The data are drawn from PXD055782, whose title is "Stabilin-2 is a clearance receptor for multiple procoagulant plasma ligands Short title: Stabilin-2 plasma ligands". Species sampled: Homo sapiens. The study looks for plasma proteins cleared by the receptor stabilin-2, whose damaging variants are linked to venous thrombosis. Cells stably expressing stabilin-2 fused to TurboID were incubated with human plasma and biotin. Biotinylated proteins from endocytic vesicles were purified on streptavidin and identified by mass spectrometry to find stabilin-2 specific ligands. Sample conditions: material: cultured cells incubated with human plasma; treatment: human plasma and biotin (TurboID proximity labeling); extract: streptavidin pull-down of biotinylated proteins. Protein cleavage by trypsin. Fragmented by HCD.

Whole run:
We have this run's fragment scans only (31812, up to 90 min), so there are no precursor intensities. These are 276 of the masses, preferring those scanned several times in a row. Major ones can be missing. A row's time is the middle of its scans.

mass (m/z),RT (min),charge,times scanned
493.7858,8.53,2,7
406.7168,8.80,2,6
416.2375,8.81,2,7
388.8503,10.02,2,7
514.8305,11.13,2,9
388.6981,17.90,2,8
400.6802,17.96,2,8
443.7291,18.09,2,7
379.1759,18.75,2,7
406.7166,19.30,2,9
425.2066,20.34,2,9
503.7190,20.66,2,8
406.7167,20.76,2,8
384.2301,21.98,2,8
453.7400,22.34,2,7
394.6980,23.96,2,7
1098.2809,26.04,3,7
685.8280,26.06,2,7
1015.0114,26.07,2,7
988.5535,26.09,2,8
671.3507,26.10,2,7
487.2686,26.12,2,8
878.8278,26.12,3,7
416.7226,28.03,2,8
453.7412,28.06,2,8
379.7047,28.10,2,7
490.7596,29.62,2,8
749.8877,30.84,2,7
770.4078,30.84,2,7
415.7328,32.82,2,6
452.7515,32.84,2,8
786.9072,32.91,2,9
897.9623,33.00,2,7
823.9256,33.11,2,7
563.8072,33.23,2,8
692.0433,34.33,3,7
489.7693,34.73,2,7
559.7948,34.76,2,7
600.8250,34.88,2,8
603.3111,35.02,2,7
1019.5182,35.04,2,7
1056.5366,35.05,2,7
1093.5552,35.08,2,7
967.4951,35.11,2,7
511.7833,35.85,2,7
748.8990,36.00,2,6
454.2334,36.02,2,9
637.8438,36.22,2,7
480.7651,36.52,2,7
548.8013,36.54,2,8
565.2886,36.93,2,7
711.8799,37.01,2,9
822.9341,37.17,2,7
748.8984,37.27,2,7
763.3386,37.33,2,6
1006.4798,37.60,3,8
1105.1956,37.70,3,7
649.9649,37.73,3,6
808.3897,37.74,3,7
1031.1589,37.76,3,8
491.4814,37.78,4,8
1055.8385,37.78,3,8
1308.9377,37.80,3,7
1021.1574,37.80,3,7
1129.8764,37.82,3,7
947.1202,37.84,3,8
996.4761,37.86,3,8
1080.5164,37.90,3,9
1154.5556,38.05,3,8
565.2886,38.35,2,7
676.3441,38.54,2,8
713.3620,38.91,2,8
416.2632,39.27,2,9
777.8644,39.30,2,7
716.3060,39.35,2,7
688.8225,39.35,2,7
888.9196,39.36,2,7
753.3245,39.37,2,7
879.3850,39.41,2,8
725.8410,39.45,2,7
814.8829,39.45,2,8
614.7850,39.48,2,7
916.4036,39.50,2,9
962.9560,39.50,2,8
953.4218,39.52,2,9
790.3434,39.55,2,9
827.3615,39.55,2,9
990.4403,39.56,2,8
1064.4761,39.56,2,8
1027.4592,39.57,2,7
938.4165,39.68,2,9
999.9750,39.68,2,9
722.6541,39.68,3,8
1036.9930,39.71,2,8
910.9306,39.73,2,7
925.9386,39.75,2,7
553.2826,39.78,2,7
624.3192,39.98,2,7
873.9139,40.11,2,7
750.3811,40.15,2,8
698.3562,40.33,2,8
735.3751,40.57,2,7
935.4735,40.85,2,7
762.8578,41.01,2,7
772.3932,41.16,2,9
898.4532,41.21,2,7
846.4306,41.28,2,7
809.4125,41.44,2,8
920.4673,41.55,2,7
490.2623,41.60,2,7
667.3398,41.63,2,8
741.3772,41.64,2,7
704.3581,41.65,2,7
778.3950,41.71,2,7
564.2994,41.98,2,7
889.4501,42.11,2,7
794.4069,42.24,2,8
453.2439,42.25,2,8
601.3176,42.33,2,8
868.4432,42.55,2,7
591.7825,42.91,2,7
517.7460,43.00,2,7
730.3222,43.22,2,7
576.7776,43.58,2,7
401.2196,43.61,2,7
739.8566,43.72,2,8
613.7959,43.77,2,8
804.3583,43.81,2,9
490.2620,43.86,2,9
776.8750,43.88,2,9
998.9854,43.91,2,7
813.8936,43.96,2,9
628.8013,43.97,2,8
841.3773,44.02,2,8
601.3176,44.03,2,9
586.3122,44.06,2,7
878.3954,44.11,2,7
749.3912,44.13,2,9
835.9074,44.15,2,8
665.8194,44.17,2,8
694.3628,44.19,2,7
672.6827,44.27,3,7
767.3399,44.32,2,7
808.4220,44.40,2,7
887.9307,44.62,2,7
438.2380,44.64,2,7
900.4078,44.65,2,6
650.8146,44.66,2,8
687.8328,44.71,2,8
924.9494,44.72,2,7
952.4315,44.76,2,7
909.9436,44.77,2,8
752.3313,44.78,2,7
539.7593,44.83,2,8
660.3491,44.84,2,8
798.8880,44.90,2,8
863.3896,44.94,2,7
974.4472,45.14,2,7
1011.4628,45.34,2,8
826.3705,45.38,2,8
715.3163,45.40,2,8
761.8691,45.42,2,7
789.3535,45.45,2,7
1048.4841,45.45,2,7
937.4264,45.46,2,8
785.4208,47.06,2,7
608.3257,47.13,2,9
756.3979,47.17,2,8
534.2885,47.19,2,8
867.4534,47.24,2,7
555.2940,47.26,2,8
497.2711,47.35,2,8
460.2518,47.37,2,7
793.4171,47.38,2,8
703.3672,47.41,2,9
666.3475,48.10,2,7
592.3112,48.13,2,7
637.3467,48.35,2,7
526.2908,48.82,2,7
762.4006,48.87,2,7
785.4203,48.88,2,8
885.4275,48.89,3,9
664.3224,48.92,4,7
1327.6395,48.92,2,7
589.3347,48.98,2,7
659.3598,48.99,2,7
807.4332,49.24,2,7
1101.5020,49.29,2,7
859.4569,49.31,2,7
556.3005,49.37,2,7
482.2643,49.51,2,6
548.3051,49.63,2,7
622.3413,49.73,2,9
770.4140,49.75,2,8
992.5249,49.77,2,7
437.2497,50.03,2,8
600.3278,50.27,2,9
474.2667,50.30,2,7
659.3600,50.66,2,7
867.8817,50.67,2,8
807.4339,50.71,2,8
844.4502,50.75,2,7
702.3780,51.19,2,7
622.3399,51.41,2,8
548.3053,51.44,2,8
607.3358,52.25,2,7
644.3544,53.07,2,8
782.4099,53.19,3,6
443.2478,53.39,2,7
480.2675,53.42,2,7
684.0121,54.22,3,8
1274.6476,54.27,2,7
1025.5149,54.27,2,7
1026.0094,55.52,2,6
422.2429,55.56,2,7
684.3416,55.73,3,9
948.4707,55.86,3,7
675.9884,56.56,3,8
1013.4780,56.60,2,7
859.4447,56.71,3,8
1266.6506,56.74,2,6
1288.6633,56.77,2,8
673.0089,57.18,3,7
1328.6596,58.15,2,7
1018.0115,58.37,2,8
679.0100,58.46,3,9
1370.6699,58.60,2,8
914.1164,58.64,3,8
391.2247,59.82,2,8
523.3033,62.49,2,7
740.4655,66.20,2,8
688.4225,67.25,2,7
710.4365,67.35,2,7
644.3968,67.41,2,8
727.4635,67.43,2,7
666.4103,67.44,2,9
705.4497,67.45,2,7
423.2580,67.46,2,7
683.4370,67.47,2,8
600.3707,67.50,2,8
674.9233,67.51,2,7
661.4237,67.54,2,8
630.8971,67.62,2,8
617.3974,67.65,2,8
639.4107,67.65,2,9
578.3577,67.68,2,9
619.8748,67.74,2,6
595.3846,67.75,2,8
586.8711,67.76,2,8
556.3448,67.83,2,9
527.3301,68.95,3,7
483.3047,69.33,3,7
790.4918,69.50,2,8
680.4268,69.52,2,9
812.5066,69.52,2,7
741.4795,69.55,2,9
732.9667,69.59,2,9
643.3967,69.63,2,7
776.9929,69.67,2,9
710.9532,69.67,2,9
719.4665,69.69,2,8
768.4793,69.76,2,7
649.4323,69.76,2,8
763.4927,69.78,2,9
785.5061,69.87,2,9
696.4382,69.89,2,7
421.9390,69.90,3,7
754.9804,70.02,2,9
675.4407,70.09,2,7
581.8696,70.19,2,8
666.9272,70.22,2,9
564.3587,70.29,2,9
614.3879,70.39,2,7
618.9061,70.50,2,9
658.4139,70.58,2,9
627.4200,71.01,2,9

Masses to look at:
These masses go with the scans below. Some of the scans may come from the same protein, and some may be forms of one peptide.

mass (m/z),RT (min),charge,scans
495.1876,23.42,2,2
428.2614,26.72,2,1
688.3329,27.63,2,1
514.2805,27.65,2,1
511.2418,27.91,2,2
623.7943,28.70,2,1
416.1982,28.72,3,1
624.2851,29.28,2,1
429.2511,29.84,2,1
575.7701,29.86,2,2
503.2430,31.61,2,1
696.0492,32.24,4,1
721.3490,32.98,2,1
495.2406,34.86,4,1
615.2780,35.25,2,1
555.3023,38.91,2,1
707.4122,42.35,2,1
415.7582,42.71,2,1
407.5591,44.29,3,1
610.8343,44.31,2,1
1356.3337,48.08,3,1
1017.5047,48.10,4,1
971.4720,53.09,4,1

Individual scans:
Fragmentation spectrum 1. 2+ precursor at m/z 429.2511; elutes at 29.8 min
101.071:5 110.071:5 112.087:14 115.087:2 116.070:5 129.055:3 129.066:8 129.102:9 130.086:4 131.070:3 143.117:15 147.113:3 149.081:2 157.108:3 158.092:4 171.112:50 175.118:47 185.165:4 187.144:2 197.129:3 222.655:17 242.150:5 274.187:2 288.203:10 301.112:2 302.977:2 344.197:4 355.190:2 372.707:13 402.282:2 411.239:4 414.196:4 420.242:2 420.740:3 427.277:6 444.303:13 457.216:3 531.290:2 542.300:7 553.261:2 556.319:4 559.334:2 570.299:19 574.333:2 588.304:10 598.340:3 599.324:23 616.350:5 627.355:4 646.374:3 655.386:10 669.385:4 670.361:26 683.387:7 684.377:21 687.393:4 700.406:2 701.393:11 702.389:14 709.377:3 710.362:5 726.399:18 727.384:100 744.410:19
Likeliest peptide: IGAGDRLR
Assignment confidence: 99%
Close rivals: none found
Peak assignments:
- int(GA-CO), 101.071
- immonium R-NH3, 112.087
- int(GA), 129.066
- a2, 143.117
- y1-H2O, 157.108
- y1-NH3, 158.092
- b2, 171.112
- y1, 175.118
- b3, 242.150
- y2, 288.203
- int(GAGD), 301.112
- y6^2, 344.197
- y7^2, 372.707
- b5, 414.196
- precursor-H2O^2, 420.242
- precursor-NH3^2, 420.740
- y3-NH3, 427.277
- y3, 444.303
- y4-NH3, 542.300
- y4, 559.334
- b6, 570.299
- y5-H2O, 598.340
- y5-NH3, 599.324
- y5, 616.350
- a7, 655.386
- y6-H2O, 669.385
- y6-NH3, 670.361
- b7, 683.387
- y6, 687.393
- y7-H2O, 726.399
- y7-NH3, 727.384
- y7, 744.410

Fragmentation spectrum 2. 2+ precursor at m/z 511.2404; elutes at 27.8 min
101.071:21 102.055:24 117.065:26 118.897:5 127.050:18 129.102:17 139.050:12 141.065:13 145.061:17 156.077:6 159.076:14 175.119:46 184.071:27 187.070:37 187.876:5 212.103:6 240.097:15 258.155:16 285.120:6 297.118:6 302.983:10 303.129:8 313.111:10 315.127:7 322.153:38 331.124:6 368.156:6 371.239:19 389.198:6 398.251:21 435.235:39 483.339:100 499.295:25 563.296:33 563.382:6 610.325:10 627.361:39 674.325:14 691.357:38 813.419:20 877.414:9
Likeliest peptide: GSGEQQIM[+15.9949]R
Assignment confidence: 99%
Close rivals: none found
Peak assignments:
- immonium Q, 101.071
- immonium E, 102.055
- a2, 117.065
- b2-H2O, 127.050
- b2, 145.061
- int(GE-CO), 159.076
- y1, 175.119
- b3-H2O, 184.071
- int(GE), 187.070
- y2-CH4SO, 258.155
- int(GEQ-H2O), 297.118
- a4, 303.129
- b4-H2O, 313.111
- int(GEQ), 315.127
- y2, 322.153
- b4, 331.124
- y3-CH4SO, 371.239
- y3, 435.235
- y4-CH4SO, 499.295
- y4, 563.296
- y5-NH3, 674.325
- y5, 691.357
- y7-CH4SO, 813.419
- y7, 877.414

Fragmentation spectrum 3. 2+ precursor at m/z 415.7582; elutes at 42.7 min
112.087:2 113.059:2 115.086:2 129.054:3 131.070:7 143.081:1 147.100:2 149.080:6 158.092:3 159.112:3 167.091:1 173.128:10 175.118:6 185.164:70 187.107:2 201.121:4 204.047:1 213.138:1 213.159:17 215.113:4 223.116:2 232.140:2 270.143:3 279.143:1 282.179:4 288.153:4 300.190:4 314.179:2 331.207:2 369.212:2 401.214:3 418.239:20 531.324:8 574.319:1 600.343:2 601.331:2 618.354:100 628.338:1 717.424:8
Likeliest peptide: LVSISVGR
Assignment confidence: 99%
Close rivals: none found
Peak assignments:
- immonium R-NH3, 112.087
- y1-NH3, 158.092
- int(VS-CO), 159.112
- int(SI-CO), 173.128
- y1, 175.118
- a2, 185.164
- int(VS), 187.107
- int(SI), 201.121
- b2, 213.159
- y2-NH3, 215.113
- y2, 232.140
- int(SIS-H2O), 270.143
- b3-H2O, 282.179
- int(SIS), 288.153
- b3, 300.190
- y3-NH3, 314.179
- y3, 331.207
- y4-NH3, 401.214
- y4, 418.239
- y5, 531.324
- y6-H2O, 600.343
- y6-NH3, 601.331
- y6, 618.354
- y7, 717.424

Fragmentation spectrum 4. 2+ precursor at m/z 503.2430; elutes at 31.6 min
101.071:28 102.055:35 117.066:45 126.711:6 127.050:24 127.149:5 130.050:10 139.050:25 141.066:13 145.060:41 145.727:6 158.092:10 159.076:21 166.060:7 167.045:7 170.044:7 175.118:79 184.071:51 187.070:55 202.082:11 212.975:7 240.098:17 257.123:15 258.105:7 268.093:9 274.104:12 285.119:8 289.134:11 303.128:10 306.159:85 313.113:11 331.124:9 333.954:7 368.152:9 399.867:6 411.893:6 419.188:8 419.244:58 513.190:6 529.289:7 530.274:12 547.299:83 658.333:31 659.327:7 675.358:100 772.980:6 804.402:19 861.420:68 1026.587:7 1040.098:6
Compared with scan 2, this peptide measures about 15.99 Da lighter. Recurring here: that scan's b2, b4 and y1. Shifted by that mass: scan 2's y2 to 306.159, y3 to 419.244, y4 to 547.299, y5 to 675.358, y7 to 861.420.
Likeliest peptide: GSGEQQIMR
Assignment confidence: 99%
Close rivals: none found
Peak assignments:
- immonium Q, 101.071
- immonium E, 102.055
- a2, 117.066
- b2-H2O, 127.050
- b2, 145.060
- y1-NH3, 158.092
- int(GE-CO), 159.076
- y1, 175.118
- b3-H2O, 184.071
- int(GE), 187.070
- b3, 202.082
- int(EQ-H2O), 240.098
- int(QQ), 257.123
- int(EQ), 258.105
- int(SGE), 274.104
- y2-NH3, 289.134
- a4, 303.128
- y2, 306.159
- b4-H2O, 313.113
- b4, 331.124
- y3, 419.244
- y4-H2O, 529.289
- y4-NH3, 530.274
- y4, 547.299
- y5-NH3, 658.333
- y5, 675.358
- y6, 804.402
- y7, 861.420

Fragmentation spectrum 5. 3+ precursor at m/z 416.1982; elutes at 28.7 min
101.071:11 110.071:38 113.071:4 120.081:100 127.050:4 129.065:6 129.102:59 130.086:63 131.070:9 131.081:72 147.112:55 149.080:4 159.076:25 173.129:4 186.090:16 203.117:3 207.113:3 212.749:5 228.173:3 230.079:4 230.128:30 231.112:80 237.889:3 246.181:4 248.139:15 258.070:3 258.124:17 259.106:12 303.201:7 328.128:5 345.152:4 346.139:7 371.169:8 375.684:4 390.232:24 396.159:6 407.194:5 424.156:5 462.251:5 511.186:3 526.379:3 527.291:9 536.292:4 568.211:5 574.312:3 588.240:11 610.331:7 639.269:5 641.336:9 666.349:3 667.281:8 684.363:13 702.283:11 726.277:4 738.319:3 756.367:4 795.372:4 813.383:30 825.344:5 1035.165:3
Likeliest peptide: QFSAGDNHSGVK
Assignment confidence: 99%
Close rivals: none found
Peak assignments:
- a1, 101.071
- immonium H, 110.071
- immonium F, 120.081
- int(AG), 129.065
- y1-H2O, 129.102
- y1-NH3, 130.086
- int(SA-CO), 131.081
- y1, 147.112
- int(SA), 159.076
- y2, 246.181
- a2, 248.139
- b2-H2O, 258.124
- b2-NH3, 259.106
- y3, 303.201
- b3-H2O, 345.152
- b3-NH3, 346.139
- y4, 390.232
- int(NHSG), 396.159
- y8^2, 407.194
- int(GDNH), 424.156
- y5, 527.291
- b6-H2O, 588.240
- y6, 641.336
- b7-H2O, 702.283
- y7, 756.367
- y8-H2O, 795.372
- y8, 813.383

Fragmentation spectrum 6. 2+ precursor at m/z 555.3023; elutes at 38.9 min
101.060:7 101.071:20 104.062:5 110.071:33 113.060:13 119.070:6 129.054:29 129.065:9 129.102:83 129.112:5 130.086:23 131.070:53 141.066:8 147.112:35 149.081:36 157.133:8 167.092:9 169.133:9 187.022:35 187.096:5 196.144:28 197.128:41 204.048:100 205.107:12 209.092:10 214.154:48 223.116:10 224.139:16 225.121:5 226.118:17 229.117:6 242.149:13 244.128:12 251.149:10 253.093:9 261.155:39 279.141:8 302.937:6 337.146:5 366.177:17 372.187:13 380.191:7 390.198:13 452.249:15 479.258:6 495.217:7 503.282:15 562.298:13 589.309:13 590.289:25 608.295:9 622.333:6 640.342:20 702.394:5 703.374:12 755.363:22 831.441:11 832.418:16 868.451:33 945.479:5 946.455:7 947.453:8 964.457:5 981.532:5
Likeliest peptide: QLLDHLENK
Assignment confidence: 99%
Close rivals: none found
Peak assignments:
- a1, 101.071
- immonium H, 110.071
- y1-H2O, 129.102
- y1-NH3, 130.086
- y1, 147.112
- a2, 214.154
- b2-H2O, 224.139
- b2-NH3, 225.121
- int(LD), 229.117
- b2, 242.149
- y2-NH3, 244.128
- int(HL), 251.149
- int(DH), 253.093
- y2, 261.155
- int(LDH), 366.177
- y3-H2O, 372.187
- int(HLE), 380.191
- y3, 390.198
- b4-H2O, 452.249
- int(LLDH), 479.258
- int(DHLE), 495.217
- y4, 503.282
- b5-H2O, 589.309
- b5-NH3, 590.289
- y5-H2O, 622.333
- y5, 640.342
- b6-H2O, 702.394
- b6-NH3, 703.374
- y6, 755.363
- b7-H2O, 831.441
- b7-NH3, 832.418
- y7, 868.451
- b8-H2O, 945.479
- b8-NH3, 946.455
- b8-NH3 iso1, 947.453
- y8, 981.532

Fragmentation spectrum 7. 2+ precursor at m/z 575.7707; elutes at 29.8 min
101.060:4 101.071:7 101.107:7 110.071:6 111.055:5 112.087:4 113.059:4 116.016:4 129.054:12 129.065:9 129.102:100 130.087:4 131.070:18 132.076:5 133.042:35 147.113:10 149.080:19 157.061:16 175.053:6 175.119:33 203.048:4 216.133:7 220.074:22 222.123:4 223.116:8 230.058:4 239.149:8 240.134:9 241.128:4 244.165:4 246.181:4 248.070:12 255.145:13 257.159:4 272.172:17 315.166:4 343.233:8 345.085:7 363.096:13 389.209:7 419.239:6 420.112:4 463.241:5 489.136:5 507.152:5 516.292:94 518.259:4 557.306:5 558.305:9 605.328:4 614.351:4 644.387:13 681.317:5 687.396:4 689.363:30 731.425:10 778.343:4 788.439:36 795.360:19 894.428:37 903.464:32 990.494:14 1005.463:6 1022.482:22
Likeliest peptide: C[+57.0215]SDGSKPFPR
Assignment confidence: 99%
Close rivals: none found
Peak assignments:
- immonium K, 101.107
- immonium R-NH3, 112.087
- a1, 133.042
- y1, 175.119
- int(SK), 216.133
- a2, 220.074
- b2-H2O, 230.058
- b2, 248.070
- y2-NH3, 255.145
- y2, 272.172
- b3-H2O, 345.085
- b3, 363.096
- y3, 419.239
- b4, 420.112
- b5-H2O, 489.136
- b5, 507.152
- y4, 516.292
- y5, 644.387
- y6, 731.425
- y7, 788.439
- y8, 903.464
- y9, 990.494

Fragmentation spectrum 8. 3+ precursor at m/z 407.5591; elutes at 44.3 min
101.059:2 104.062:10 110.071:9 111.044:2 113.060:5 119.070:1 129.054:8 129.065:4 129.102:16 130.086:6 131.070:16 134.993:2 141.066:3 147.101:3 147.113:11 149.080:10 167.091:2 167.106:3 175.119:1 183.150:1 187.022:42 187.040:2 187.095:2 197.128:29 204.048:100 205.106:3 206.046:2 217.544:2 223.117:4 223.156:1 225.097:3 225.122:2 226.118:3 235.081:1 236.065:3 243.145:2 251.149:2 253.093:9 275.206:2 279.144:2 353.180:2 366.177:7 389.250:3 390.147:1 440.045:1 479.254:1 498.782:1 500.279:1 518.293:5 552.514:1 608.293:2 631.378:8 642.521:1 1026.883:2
Likeliest peptide: [-17.0265]-QLLDHLENKK
Assignment confidence: 99%
Close rivals: none found
Peak assignments:
- immonium H, 110.071
- y1-H2O, 129.102
- y1-NH3, 130.086
- y1, 147.113
- a2, 197.128
- b2, 225.122
- y2, 275.206
- int(LDH), 366.177
- y3, 389.250
- y8^2, 498.782
- y4-H2O, 500.279
- y4, 518.293
- y5, 631.378

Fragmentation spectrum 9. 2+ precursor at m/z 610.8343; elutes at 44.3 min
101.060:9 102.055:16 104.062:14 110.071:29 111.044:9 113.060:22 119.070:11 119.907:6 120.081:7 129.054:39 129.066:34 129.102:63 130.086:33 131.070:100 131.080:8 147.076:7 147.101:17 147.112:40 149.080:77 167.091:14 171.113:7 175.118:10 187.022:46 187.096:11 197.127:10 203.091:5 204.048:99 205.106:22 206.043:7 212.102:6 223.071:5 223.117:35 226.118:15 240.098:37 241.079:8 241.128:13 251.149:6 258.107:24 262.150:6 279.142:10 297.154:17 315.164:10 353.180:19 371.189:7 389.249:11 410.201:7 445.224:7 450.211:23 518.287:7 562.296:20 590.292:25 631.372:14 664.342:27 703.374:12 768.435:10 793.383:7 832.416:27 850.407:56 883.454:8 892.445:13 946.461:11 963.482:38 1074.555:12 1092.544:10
Same neutral mass as scan 8, in a different charge state and at about the same time. Shared peaks include that scan's y1, y3, y4 and y5.
Likeliest peptide: [-17.0265]-QLLDHLENKK
Assignment confidence: 99%
Close rivals: none found
Peak assignments:
- immonium E, 102.055
- immonium H, 110.071
- y1-H2O, 129.102
- y1-NH3, 130.086
- y1, 147.112
- a2, 197.127
- y3, 389.249
- y4, 518.287
- a5, 562.296
- b5, 590.292
- y5, 631.372
- b6, 703.374
- y6, 768.435
- b7, 832.416
- y7, 883.454
- b8, 946.461
- b9, 1074.555

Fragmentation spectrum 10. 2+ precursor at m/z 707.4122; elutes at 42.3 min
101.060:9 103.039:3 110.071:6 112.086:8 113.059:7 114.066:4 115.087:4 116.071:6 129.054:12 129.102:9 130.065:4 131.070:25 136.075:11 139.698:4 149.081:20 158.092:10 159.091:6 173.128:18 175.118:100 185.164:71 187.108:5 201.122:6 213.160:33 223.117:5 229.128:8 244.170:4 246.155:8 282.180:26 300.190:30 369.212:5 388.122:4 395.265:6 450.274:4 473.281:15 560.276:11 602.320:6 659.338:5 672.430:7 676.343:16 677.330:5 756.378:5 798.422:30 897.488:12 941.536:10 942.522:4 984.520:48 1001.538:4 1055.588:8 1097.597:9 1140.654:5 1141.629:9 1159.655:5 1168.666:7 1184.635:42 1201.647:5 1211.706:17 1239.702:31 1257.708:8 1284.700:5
Against scan 3, the neutral mass is about 583.31 Da heavier. Shared peaks include scan 3's b2, b3 and y1. Shifted by that mass: scan 3's y4 to 1001.538 (y9 here), y6 to 1201.647 (y11 here).
Likeliest peptide: LVSISVGRENIAR
Assignment confidence: 99%
Close rivals: none found
Peak assignments:
- immonium R-NH3, 112.086
- y1-NH3, 158.092
- int(SI-CO), 173.128
- y1, 175.118
- a2, 185.164
- int(VS), 187.108
- int(SI), 201.122
- b2, 213.160
- y2-NH3, 229.128
- y2, 246.155
- b3-H2O, 282.180
- b3, 300.190
- b4-H2O, 395.265
- y4, 473.281
- y5, 602.320
- y7-NH3, 798.422
- y8-NH3, 897.488
- b9, 941.536
- y9-NH3, 984.520
- y9, 1001.538
- b10, 1055.588
- y10-NH3, 1097.597
- b11, 1168.666
- y11-NH3, 1184.635
- y11, 1201.647
- a12, 1211.706
- b12, 1239.702

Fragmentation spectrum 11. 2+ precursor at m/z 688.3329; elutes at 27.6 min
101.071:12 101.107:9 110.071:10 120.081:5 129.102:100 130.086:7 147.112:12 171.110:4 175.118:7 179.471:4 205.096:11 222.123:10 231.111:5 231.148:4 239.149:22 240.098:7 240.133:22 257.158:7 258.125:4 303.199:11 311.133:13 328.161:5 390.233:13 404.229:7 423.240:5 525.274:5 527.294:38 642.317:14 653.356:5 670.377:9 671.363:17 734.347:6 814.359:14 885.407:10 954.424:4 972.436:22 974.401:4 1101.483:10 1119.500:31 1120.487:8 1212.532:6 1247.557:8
Compared with scan 5, this peptide measures about 129.08 Da heavier. Shared peaks include scan 5's y1, y3, y4 and y5.
Likeliest peptide: KQFSAGDN[+0.9840]HSGVK
Assignment confidence: 98%
Close rivals: none found
Peak assignments:
- immonium Q, 101.071
- a1, 101.107
- immonium H, 110.071
- immonium F, 120.081
- y1-H2O, 129.102
- y1-NH3, 130.086
- y1, 147.112
- b2-H2O, 239.149
- b2-NH3, 240.133
- b2, 257.158
- y3, 303.199
- y4, 390.233
- b3, 404.229
- y5, 527.294
- y6, 642.317
- b7, 734.347
- y8, 814.359
- y9, 885.407
- y10-H2O, 954.424
- y10, 972.436
- y11-H2O, 1101.483
- y11, 1119.500
- b12-NH3, 1212.532
- y12, 1247.557

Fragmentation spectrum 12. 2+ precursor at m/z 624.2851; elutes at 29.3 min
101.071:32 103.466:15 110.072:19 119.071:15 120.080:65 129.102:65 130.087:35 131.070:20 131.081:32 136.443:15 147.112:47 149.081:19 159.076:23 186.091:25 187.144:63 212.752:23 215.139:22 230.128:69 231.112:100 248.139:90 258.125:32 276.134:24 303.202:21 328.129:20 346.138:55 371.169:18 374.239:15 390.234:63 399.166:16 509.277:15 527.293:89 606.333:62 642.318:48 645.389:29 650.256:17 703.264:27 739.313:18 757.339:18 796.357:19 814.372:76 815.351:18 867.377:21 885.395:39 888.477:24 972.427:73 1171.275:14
Compared with scan 5, this peptide measures about 0.98 Da heavier. Shared peaks include scan 5's y1, y3, y4 and y5. Moved by the same mass: that scan's y6 to 642.318, y7 to 757.339, y8 to 814.372.
Likeliest peptide: QFSAGDN[+0.9840]HSGVK
Assignment confidence: 99%
Close rivals: none found
Peak assignments:
- a1, 101.071
- immonium H, 110.072
- immonium F, 120.080
- y1-H2O, 129.102
- y1-NH3, 130.087
- int(SA-CO), 131.081
- y1, 147.112
- int(SA), 159.076
- a2, 248.139
- b2-H2O, 258.125
- b2, 276.134
- y3, 303.202
- b3-NH3, 346.138
- y4, 390.234
- y5-H2O, 509.277
- y5, 527.293
- y6, 642.318
- b7-H2O, 703.264
- y7, 757.339
- y8-H2O, 796.357
- y8, 814.372
- y9, 885.395
- y10, 972.427

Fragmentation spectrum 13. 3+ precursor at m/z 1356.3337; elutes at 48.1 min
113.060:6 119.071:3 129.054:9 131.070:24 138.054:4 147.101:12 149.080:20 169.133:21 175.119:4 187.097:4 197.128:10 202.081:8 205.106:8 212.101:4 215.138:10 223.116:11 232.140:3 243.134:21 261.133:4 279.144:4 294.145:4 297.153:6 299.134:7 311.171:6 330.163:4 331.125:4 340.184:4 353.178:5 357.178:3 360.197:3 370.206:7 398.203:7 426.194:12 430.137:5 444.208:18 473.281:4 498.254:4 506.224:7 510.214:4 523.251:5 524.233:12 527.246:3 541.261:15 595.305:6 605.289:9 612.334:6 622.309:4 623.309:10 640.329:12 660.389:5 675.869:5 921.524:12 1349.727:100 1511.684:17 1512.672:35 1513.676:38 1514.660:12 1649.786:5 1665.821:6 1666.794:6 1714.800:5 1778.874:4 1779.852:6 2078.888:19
Likeliest peptide: IESNPVPGGTYSALC[+57.0215]IKDEEKPC[+57.0215]GDPPSFPHTILQGR
Assignment confidence: 90%
Close rivals: none found
Peak assignments:
- y1, 175.119
- int(PGG), 212.101
- a2, 215.138
- y2, 232.140
- b2, 243.134
- int(SNP), 299.134
- int(NPV), 311.171
- b3, 330.163
- int(ESN), 331.125
- y3, 360.197
- int(SNPV), 398.203
- b4-H2O, 426.194
- int(PC[+57.0215]GD), 430.137
- b4, 444.208
- y4, 473.281
- b5-H2O, 523.251
- b5-NH3, 524.233
- b5, 541.261
- a6, 612.334
- b6-NH3, 623.309
- b6, 640.329
- y8, 921.524
- y12, 1349.727
- y16, 1778.874

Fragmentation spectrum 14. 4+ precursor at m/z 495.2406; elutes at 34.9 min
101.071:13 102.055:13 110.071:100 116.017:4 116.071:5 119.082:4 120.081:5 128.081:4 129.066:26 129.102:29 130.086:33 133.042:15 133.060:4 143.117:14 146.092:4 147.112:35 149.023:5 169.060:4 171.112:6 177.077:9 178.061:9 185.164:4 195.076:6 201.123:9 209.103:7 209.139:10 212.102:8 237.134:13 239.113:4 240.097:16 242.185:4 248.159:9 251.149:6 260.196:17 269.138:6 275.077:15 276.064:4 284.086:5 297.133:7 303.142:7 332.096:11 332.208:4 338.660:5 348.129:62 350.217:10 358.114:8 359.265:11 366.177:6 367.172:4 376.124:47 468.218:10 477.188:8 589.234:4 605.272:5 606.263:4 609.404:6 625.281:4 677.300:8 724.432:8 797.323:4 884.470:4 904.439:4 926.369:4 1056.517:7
Likeliest peptide: QQTQHAVEGDC[+57.0215]DIHVLK
Assignment confidence: 90%
Close rivals: none found
Peak assignments:
- a1, 101.071
- immonium E, 102.055
- immonium H, 110.071
- y1-H2O, 129.102
- y1-NH3, 130.086
- immonium C(cam), 133.042
- y1, 147.112
- b2-H2O, 239.113
- b2-NH3, 240.097
- y2-H2O, 242.185
- y2, 260.196
- b5-H2O^2, 303.142
- b6-H2O^2, 338.660
- int(IHV), 350.217
- y3, 359.265
- int(DIH), 366.177
- int(TQH), 367.172
- b4-H2O, 468.218
- b5-H2O, 605.272
- b5-NH3, 606.263
- y5, 609.404
- b6-NH3, 677.300
- y6, 724.432
- y7, 884.470
- y9, 1056.517

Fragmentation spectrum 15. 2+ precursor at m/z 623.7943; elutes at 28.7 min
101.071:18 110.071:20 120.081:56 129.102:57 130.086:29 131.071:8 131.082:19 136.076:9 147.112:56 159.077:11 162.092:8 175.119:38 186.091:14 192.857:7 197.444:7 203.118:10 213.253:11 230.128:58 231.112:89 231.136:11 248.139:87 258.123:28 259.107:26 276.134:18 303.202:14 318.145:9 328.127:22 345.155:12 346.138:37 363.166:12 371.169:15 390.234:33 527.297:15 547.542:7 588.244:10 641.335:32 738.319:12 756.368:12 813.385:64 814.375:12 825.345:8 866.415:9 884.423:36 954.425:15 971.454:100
Same neutral mass as scan 5, in a different charge state and at about the same time. Recurring here: scan 5's y1, y3, y4, y5, y6, y7 and y8.
Likeliest peptide: QFSAGDNHSGVK
Assignment confidence: 99%
Close rivals: none found
Peak assignments:
- a1, 101.071
- immonium H, 110.071
- immonium F, 120.081
- y1-H2O, 129.102
- y1-NH3, 130.086
- int(SA-CO), 131.082
- y1, 147.112
- int(SA), 159.077
- a2, 248.139
- b2-H2O, 258.123
- b2-NH3, 259.107
- b2, 276.134
- y3, 303.202
- b3-H2O, 345.155
- b3-NH3, 346.138
- b3, 363.166
- y4, 390.234
- y5, 527.297
- b6-H2O, 588.244
- y6, 641.335
- y7, 756.368
- y8, 813.385
- y9-H2O, 866.415
- y9, 884.423
- y10-NH3, 954.425
- y10, 971.454

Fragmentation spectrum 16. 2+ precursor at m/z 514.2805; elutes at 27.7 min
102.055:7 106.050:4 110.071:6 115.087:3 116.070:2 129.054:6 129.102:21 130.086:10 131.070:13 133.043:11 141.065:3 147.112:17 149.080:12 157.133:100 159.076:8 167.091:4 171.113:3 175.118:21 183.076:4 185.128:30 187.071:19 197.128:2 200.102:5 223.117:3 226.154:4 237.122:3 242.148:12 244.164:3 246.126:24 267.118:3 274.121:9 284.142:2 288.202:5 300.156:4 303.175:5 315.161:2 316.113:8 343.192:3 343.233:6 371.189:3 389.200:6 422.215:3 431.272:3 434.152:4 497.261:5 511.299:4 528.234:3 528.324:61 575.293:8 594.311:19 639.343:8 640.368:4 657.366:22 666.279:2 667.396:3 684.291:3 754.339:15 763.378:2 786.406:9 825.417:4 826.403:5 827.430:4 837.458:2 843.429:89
Likeliest peptide: ALGEEPKQR
Assignment confidence: 99%
Close rivals: none found
Peak assignments:
- immonium E, 102.055
- a2, 157.133
- int(GE-CO), 159.076
- int(LG), 171.113
- y1, 175.118
- b2, 185.128
- int(GE), 187.071
- int(PK), 226.154
- b3, 242.148
- int(LGE), 300.156
- y2, 303.175
- int(GEE), 316.113
- b4, 371.189
- y7^2, 422.215
- y3, 431.272
- y4-NH3, 511.299
- y4, 528.324
- y5, 657.366
- y6, 786.406
- y7-H2O, 825.417
- y7-NH3, 826.403
- y7, 843.429

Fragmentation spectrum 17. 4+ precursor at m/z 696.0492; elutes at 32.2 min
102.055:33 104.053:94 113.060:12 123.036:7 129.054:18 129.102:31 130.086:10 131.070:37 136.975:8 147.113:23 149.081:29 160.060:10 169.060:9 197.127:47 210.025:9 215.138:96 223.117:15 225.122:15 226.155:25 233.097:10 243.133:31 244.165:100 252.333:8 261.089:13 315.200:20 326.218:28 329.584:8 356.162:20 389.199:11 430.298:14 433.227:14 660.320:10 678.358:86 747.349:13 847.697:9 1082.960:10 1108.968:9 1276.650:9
Likeliest peptide: ELMEDSRTEADEDRGQGDSSEEAPK
Assignment confidence: 90%
Close rivals: none found
Peak assignments:
- a1, 102.055
- immonium M, 104.053
- y1-H2O, 129.102
- y1-NH3, 130.086
- y1, 147.113
- a2, 215.138
- b2-H2O, 225.122
- y2-H2O, 226.155
- int(ME-CO), 233.097
- b2, 243.133
- y2, 244.165
- int(ME), 261.089
- y3, 315.200
- b3-H2O, 356.162
- y6, 660.320
- y7, 747.349

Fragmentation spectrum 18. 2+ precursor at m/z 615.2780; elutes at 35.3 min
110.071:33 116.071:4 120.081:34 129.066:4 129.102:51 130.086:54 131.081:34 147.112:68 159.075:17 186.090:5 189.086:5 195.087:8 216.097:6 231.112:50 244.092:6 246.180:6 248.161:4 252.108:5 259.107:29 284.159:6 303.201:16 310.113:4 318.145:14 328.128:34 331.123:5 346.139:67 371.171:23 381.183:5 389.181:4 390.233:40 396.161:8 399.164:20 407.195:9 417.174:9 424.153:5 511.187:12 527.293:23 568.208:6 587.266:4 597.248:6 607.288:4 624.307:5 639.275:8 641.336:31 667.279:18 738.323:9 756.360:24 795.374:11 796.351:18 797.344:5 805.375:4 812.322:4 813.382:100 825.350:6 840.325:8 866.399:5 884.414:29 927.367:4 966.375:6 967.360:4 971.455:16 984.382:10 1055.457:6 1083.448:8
Against scan 5, the neutral mass is about 17.03 Da lighter. Recurring here: scan 5's y2, y3, y4, y5, y6, y7, y8 and y8^2.
Likeliest peptide: [-17.0265]-QFSAGDNHSGVK
Assignment confidence: 99%
Close rivals: none found
Peak assignments:
- immonium H, 110.071
- immonium F, 120.081
- int(AG), 129.066
- y1-H2O, 129.102
- y1-NH3, 130.086
- int(SA-CO), 131.081
- y1, 147.112
- int(SA), 159.075
- int(SAG), 216.097
- a2, 231.112
- int(AGD), 244.092
- y2, 246.180
- int(NH), 252.108
- b2, 259.107
- y3, 303.201
- a3, 318.145
- b3-H2O, 328.128
- int(SAGD), 331.123
- b3, 346.139
- a4, 389.181
- y4, 390.233
- int(NHSG), 396.161
- b4-H2O, 399.164
- y8^2, 407.195
- b4, 417.174
- int(GDNH), 424.153
- y5, 527.293
- y6-NH3, 624.307
- y6, 641.336
- y7, 756.360
- y8-H2O, 795.374
- y8-NH3, 796.351
- y8, 813.382
- b8, 840.325
- y9-H2O, 866.399
- y9, 884.414
- b9, 927.367
- b10-H2O, 966.375
- b10-NH3, 967.360
- y10, 971.455
- b10, 984.382
- a11, 1055.457
- b11, 1083.448

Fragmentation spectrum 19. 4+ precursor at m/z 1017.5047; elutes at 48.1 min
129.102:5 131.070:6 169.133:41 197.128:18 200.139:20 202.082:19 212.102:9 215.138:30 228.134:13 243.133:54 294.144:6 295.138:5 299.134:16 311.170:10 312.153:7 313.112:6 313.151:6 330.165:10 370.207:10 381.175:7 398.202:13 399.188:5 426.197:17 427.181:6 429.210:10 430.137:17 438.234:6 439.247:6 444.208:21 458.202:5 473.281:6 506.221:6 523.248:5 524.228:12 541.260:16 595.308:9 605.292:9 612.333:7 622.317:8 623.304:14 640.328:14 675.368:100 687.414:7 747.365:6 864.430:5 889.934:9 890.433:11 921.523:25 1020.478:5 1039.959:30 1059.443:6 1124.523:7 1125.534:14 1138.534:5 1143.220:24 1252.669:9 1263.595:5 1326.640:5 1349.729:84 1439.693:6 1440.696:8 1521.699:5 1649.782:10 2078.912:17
Same neutral mass as scan 13, at another charge and at about the same time. Recurring here: scan 13's b2, b3, b4, b5, b6, y4, y8 and y12.
Likeliest peptide: IESNPVPGGTYSALC[+57.0215]IKDEEKPC[+57.0215]GDPPSFPHTILQGR
Assignment confidence: 90%
Close rivals: none found
Peak assignments:
- int(PV-CO), 169.133
- int(PV), 197.128
- int(SN), 202.082
- int(NP), 212.102
- a2, 215.138
- b2, 243.133
- int(SNP), 299.134
- int(NPV), 311.170
- b3-H2O, 312.153
- int(PGGT), 313.151
- b3, 330.165
- int(SNPV), 398.202
- b4-H2O, 426.197
- b4-NH3, 427.181
- int(PPSF), 429.210
- int(PC[+57.0215]GD), 430.137
- b4, 444.208
- y4, 473.281
- b5-H2O, 523.248
- b5-NH3, 524.228
- b5, 541.260
- a6, 612.333
- b6-H2O, 622.317
- b6-NH3, 623.304
- b6, 640.328
- y12^2, 675.368
- y6, 687.414
- y16^2, 889.934
- y16^2 iso1, 890.433
- y8, 921.523
- y31^3, 1143.220
- y11, 1252.669
- y12, 1349.729

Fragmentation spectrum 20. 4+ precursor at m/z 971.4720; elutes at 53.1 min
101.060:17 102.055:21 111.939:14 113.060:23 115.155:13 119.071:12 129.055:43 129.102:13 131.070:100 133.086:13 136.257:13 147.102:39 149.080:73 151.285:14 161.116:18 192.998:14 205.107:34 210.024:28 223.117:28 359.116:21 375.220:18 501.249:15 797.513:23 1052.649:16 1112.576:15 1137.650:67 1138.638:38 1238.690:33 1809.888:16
Likeliest peptide: KTEAEEEEDGDRGDGSVGLDENVLVTPDQPILVEVK selected as M+1
Assignment confidence: 30%
Close rivals: KTEAEEEEDGDRGDGSVGLDEN[+0.9840]VLVTPDQPILVEVK - 30%
The extra dalton could be deamidation or an isotope peak.
Peak assignments (first sequence):
- immonium E, 102.055
- y1-H2O, 129.102
- y3, 375.220
- y7, 797.513
- y10, 1137.650
- y11, 1238.690

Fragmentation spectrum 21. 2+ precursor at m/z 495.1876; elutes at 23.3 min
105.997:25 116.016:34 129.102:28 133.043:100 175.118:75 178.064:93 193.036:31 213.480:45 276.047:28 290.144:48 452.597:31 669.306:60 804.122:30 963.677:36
Likeliest peptide: C[+57.0215]C[+57.0215]NQHDR
Assignment confidence: 95%
Close rivals: none found
Peak assignments:
- a1, 133.043
- y1, 175.118
- y2, 290.144
- y5, 669.306

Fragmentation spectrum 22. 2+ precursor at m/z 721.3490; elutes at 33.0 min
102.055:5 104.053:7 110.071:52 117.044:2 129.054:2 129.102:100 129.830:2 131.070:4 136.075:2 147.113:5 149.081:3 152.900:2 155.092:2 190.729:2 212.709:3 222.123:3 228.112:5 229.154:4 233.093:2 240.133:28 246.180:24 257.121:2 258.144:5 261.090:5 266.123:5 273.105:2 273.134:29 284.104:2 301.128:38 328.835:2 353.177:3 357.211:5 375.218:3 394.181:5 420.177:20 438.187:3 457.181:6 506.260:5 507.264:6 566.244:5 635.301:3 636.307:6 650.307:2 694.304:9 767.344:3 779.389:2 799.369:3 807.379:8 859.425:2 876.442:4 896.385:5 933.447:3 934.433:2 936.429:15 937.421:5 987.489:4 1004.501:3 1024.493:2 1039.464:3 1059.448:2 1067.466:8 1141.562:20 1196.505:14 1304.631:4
Likeliest peptide: HYHQQIEMEKV
Assignment confidence: 99%
Close rivals: none found
Peak assignments:
- immonium E, 102.055
- immonium M, 104.053
- immonium H, 110.071
- immonium Y, 136.075
- y2-NH3, 229.154
- int(EM-CO), 233.093
- int(EK-H2O), 240.133
- y2, 246.180
- int(QQ), 257.121
- int(EK), 258.144
- int(EM), 261.090
- int(HQ), 266.123
- a2, 273.134
- b2, 301.128
- y3-H2O, 357.211
- y3, 375.218
- int(HQQ), 394.181
- b3-H2O, 420.177
- b3, 438.187
- y4, 506.260
- int(HQQI), 507.264
- b4, 566.244
- y5, 635.301
- b5, 694.304
- a6, 779.389
- b6, 807.379
- y7-NH3, 859.425
- y7, 876.442
- b7, 936.429
- y8-NH3, 987.489
- y8, 1004.501
- b8, 1067.466
- y9, 1141.562
- b9, 1196.505
- y10, 1304.631

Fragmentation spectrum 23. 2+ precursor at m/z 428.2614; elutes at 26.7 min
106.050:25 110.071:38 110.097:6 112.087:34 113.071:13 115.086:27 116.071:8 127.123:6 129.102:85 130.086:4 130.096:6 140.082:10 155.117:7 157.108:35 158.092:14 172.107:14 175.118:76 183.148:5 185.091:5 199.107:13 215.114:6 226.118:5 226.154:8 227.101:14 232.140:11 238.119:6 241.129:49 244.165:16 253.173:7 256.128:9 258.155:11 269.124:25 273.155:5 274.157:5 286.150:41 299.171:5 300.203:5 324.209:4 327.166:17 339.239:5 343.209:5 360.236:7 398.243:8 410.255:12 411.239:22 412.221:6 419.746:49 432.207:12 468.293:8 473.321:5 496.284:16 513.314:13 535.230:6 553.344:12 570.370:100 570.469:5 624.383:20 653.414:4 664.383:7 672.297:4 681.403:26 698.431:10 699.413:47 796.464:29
Likeliest peptide: REPLKGR
Assignment confidence: 99%
Close rivals: none found
Peak assignments:
- immonium R-NH3, 112.087
- y1-H2O, 157.108
- y1-NH3, 158.092
- y1, 175.118
- int(EP-CO), 199.107
- y2-NH3, 215.114
- int(EP), 227.101
- y2, 232.140
- a2, 258.155
- b2-NH3, 269.124
- b2, 286.150
- int(PLK), 339.239
- y3-NH3, 343.209
- y3, 360.236
- precursor-NH3^2, 419.746
- a4, 468.293
- y4, 473.321
- b4, 496.284
- y5-NH3, 553.344
- y5, 570.370
- b5, 624.383
- b6, 681.403
- y6, 699.413

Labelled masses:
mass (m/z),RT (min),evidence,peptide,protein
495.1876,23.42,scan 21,C[+57.0215]C[+57.0215]NQHDR,PLA2G12A
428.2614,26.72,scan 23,REPLKGR,TMPO
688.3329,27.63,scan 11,KQFSAGDN[+0.9840]HSGVK,SUSD5
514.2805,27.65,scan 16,ALGEEPKQR,HLCS
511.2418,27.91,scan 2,GSGEQQIM[+15.9949]R,SUSD5
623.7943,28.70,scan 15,QFSAGDNHSGVK,SUSD5
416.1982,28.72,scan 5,QFSAGDNHSGVK,SUSD5
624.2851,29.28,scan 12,QFSAGDN[+0.9840]HSGVK,SUSD5
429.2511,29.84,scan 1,IGAGDRLR,UGGT2
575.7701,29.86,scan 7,C[+57.0215]SDGSKPFPR,PLA2G12A
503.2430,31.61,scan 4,GSGEQQIMR,SUSD5
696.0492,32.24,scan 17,ELMEDSRTEADEDRGQGDSSEEAPK,SUSD5
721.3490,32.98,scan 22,HYHQQIEMEKV,SUSD5
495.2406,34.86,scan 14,QQTQHAVEGDC[+57.0215]DIHVLK,"AHSG of Bos taurus, a contaminant"
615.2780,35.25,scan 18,[-17.0265]-QFSAGDNHSGVK,SUSD5
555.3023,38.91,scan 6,QLLDHLENK,UGGT2
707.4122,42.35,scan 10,LVSISVGRENIAR,SUSD5
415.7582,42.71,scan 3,LVSISVGR,SUSD5
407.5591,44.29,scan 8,[-17.0265]-QLLDHLENKK,UGGT2
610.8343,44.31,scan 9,[-17.0265]-QLLDHLENKK,UGGT2
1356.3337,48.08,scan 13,IESNPVPGGTYSALC[+57.0215]IKDEEKPC[+57.0215]GDPPSFPHTILQGR,SUSD5
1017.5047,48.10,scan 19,IESNPVPGGTYSALC[+57.0215]IKDEEKPC[+57.0215]GDPPSFPHTILQGR,SUSD5
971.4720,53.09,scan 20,KTEAEEEEDGDRGDGSVGLDENVLVTPDQPILVEVK selected as M+1 (only a guess),"SUSD5, if the peptide is right"

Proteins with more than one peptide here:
- Scans 1, 6, 8 and 9: 3 peptides of UDP-glucose:glycoprotein glucosyltransferase 2 (UGGT2, Q9NYU1). These scans cover residues 1403-1410 and 1497-1506 of its 1516 residues.
- Scans 2, 3, 4, 5, 10, 11, 12, 13, 15, 17, 18, 19 and 22: 8 peptides of Sushi domain-containing protein 5 (SUSD5, O60279). These scans cover residues 104-112, 118-154, 222-246, 250-262, 316-328 and 619-629 of its 629 residues. Scan 20 may belong here too.
- Scans 7 and 21: 2 peptides of Group XIIA secretory phospholipase A2 (PLA2G12A, Q9BZM1). These scans cover residues 67-76 and 106-112 of its 189 residues.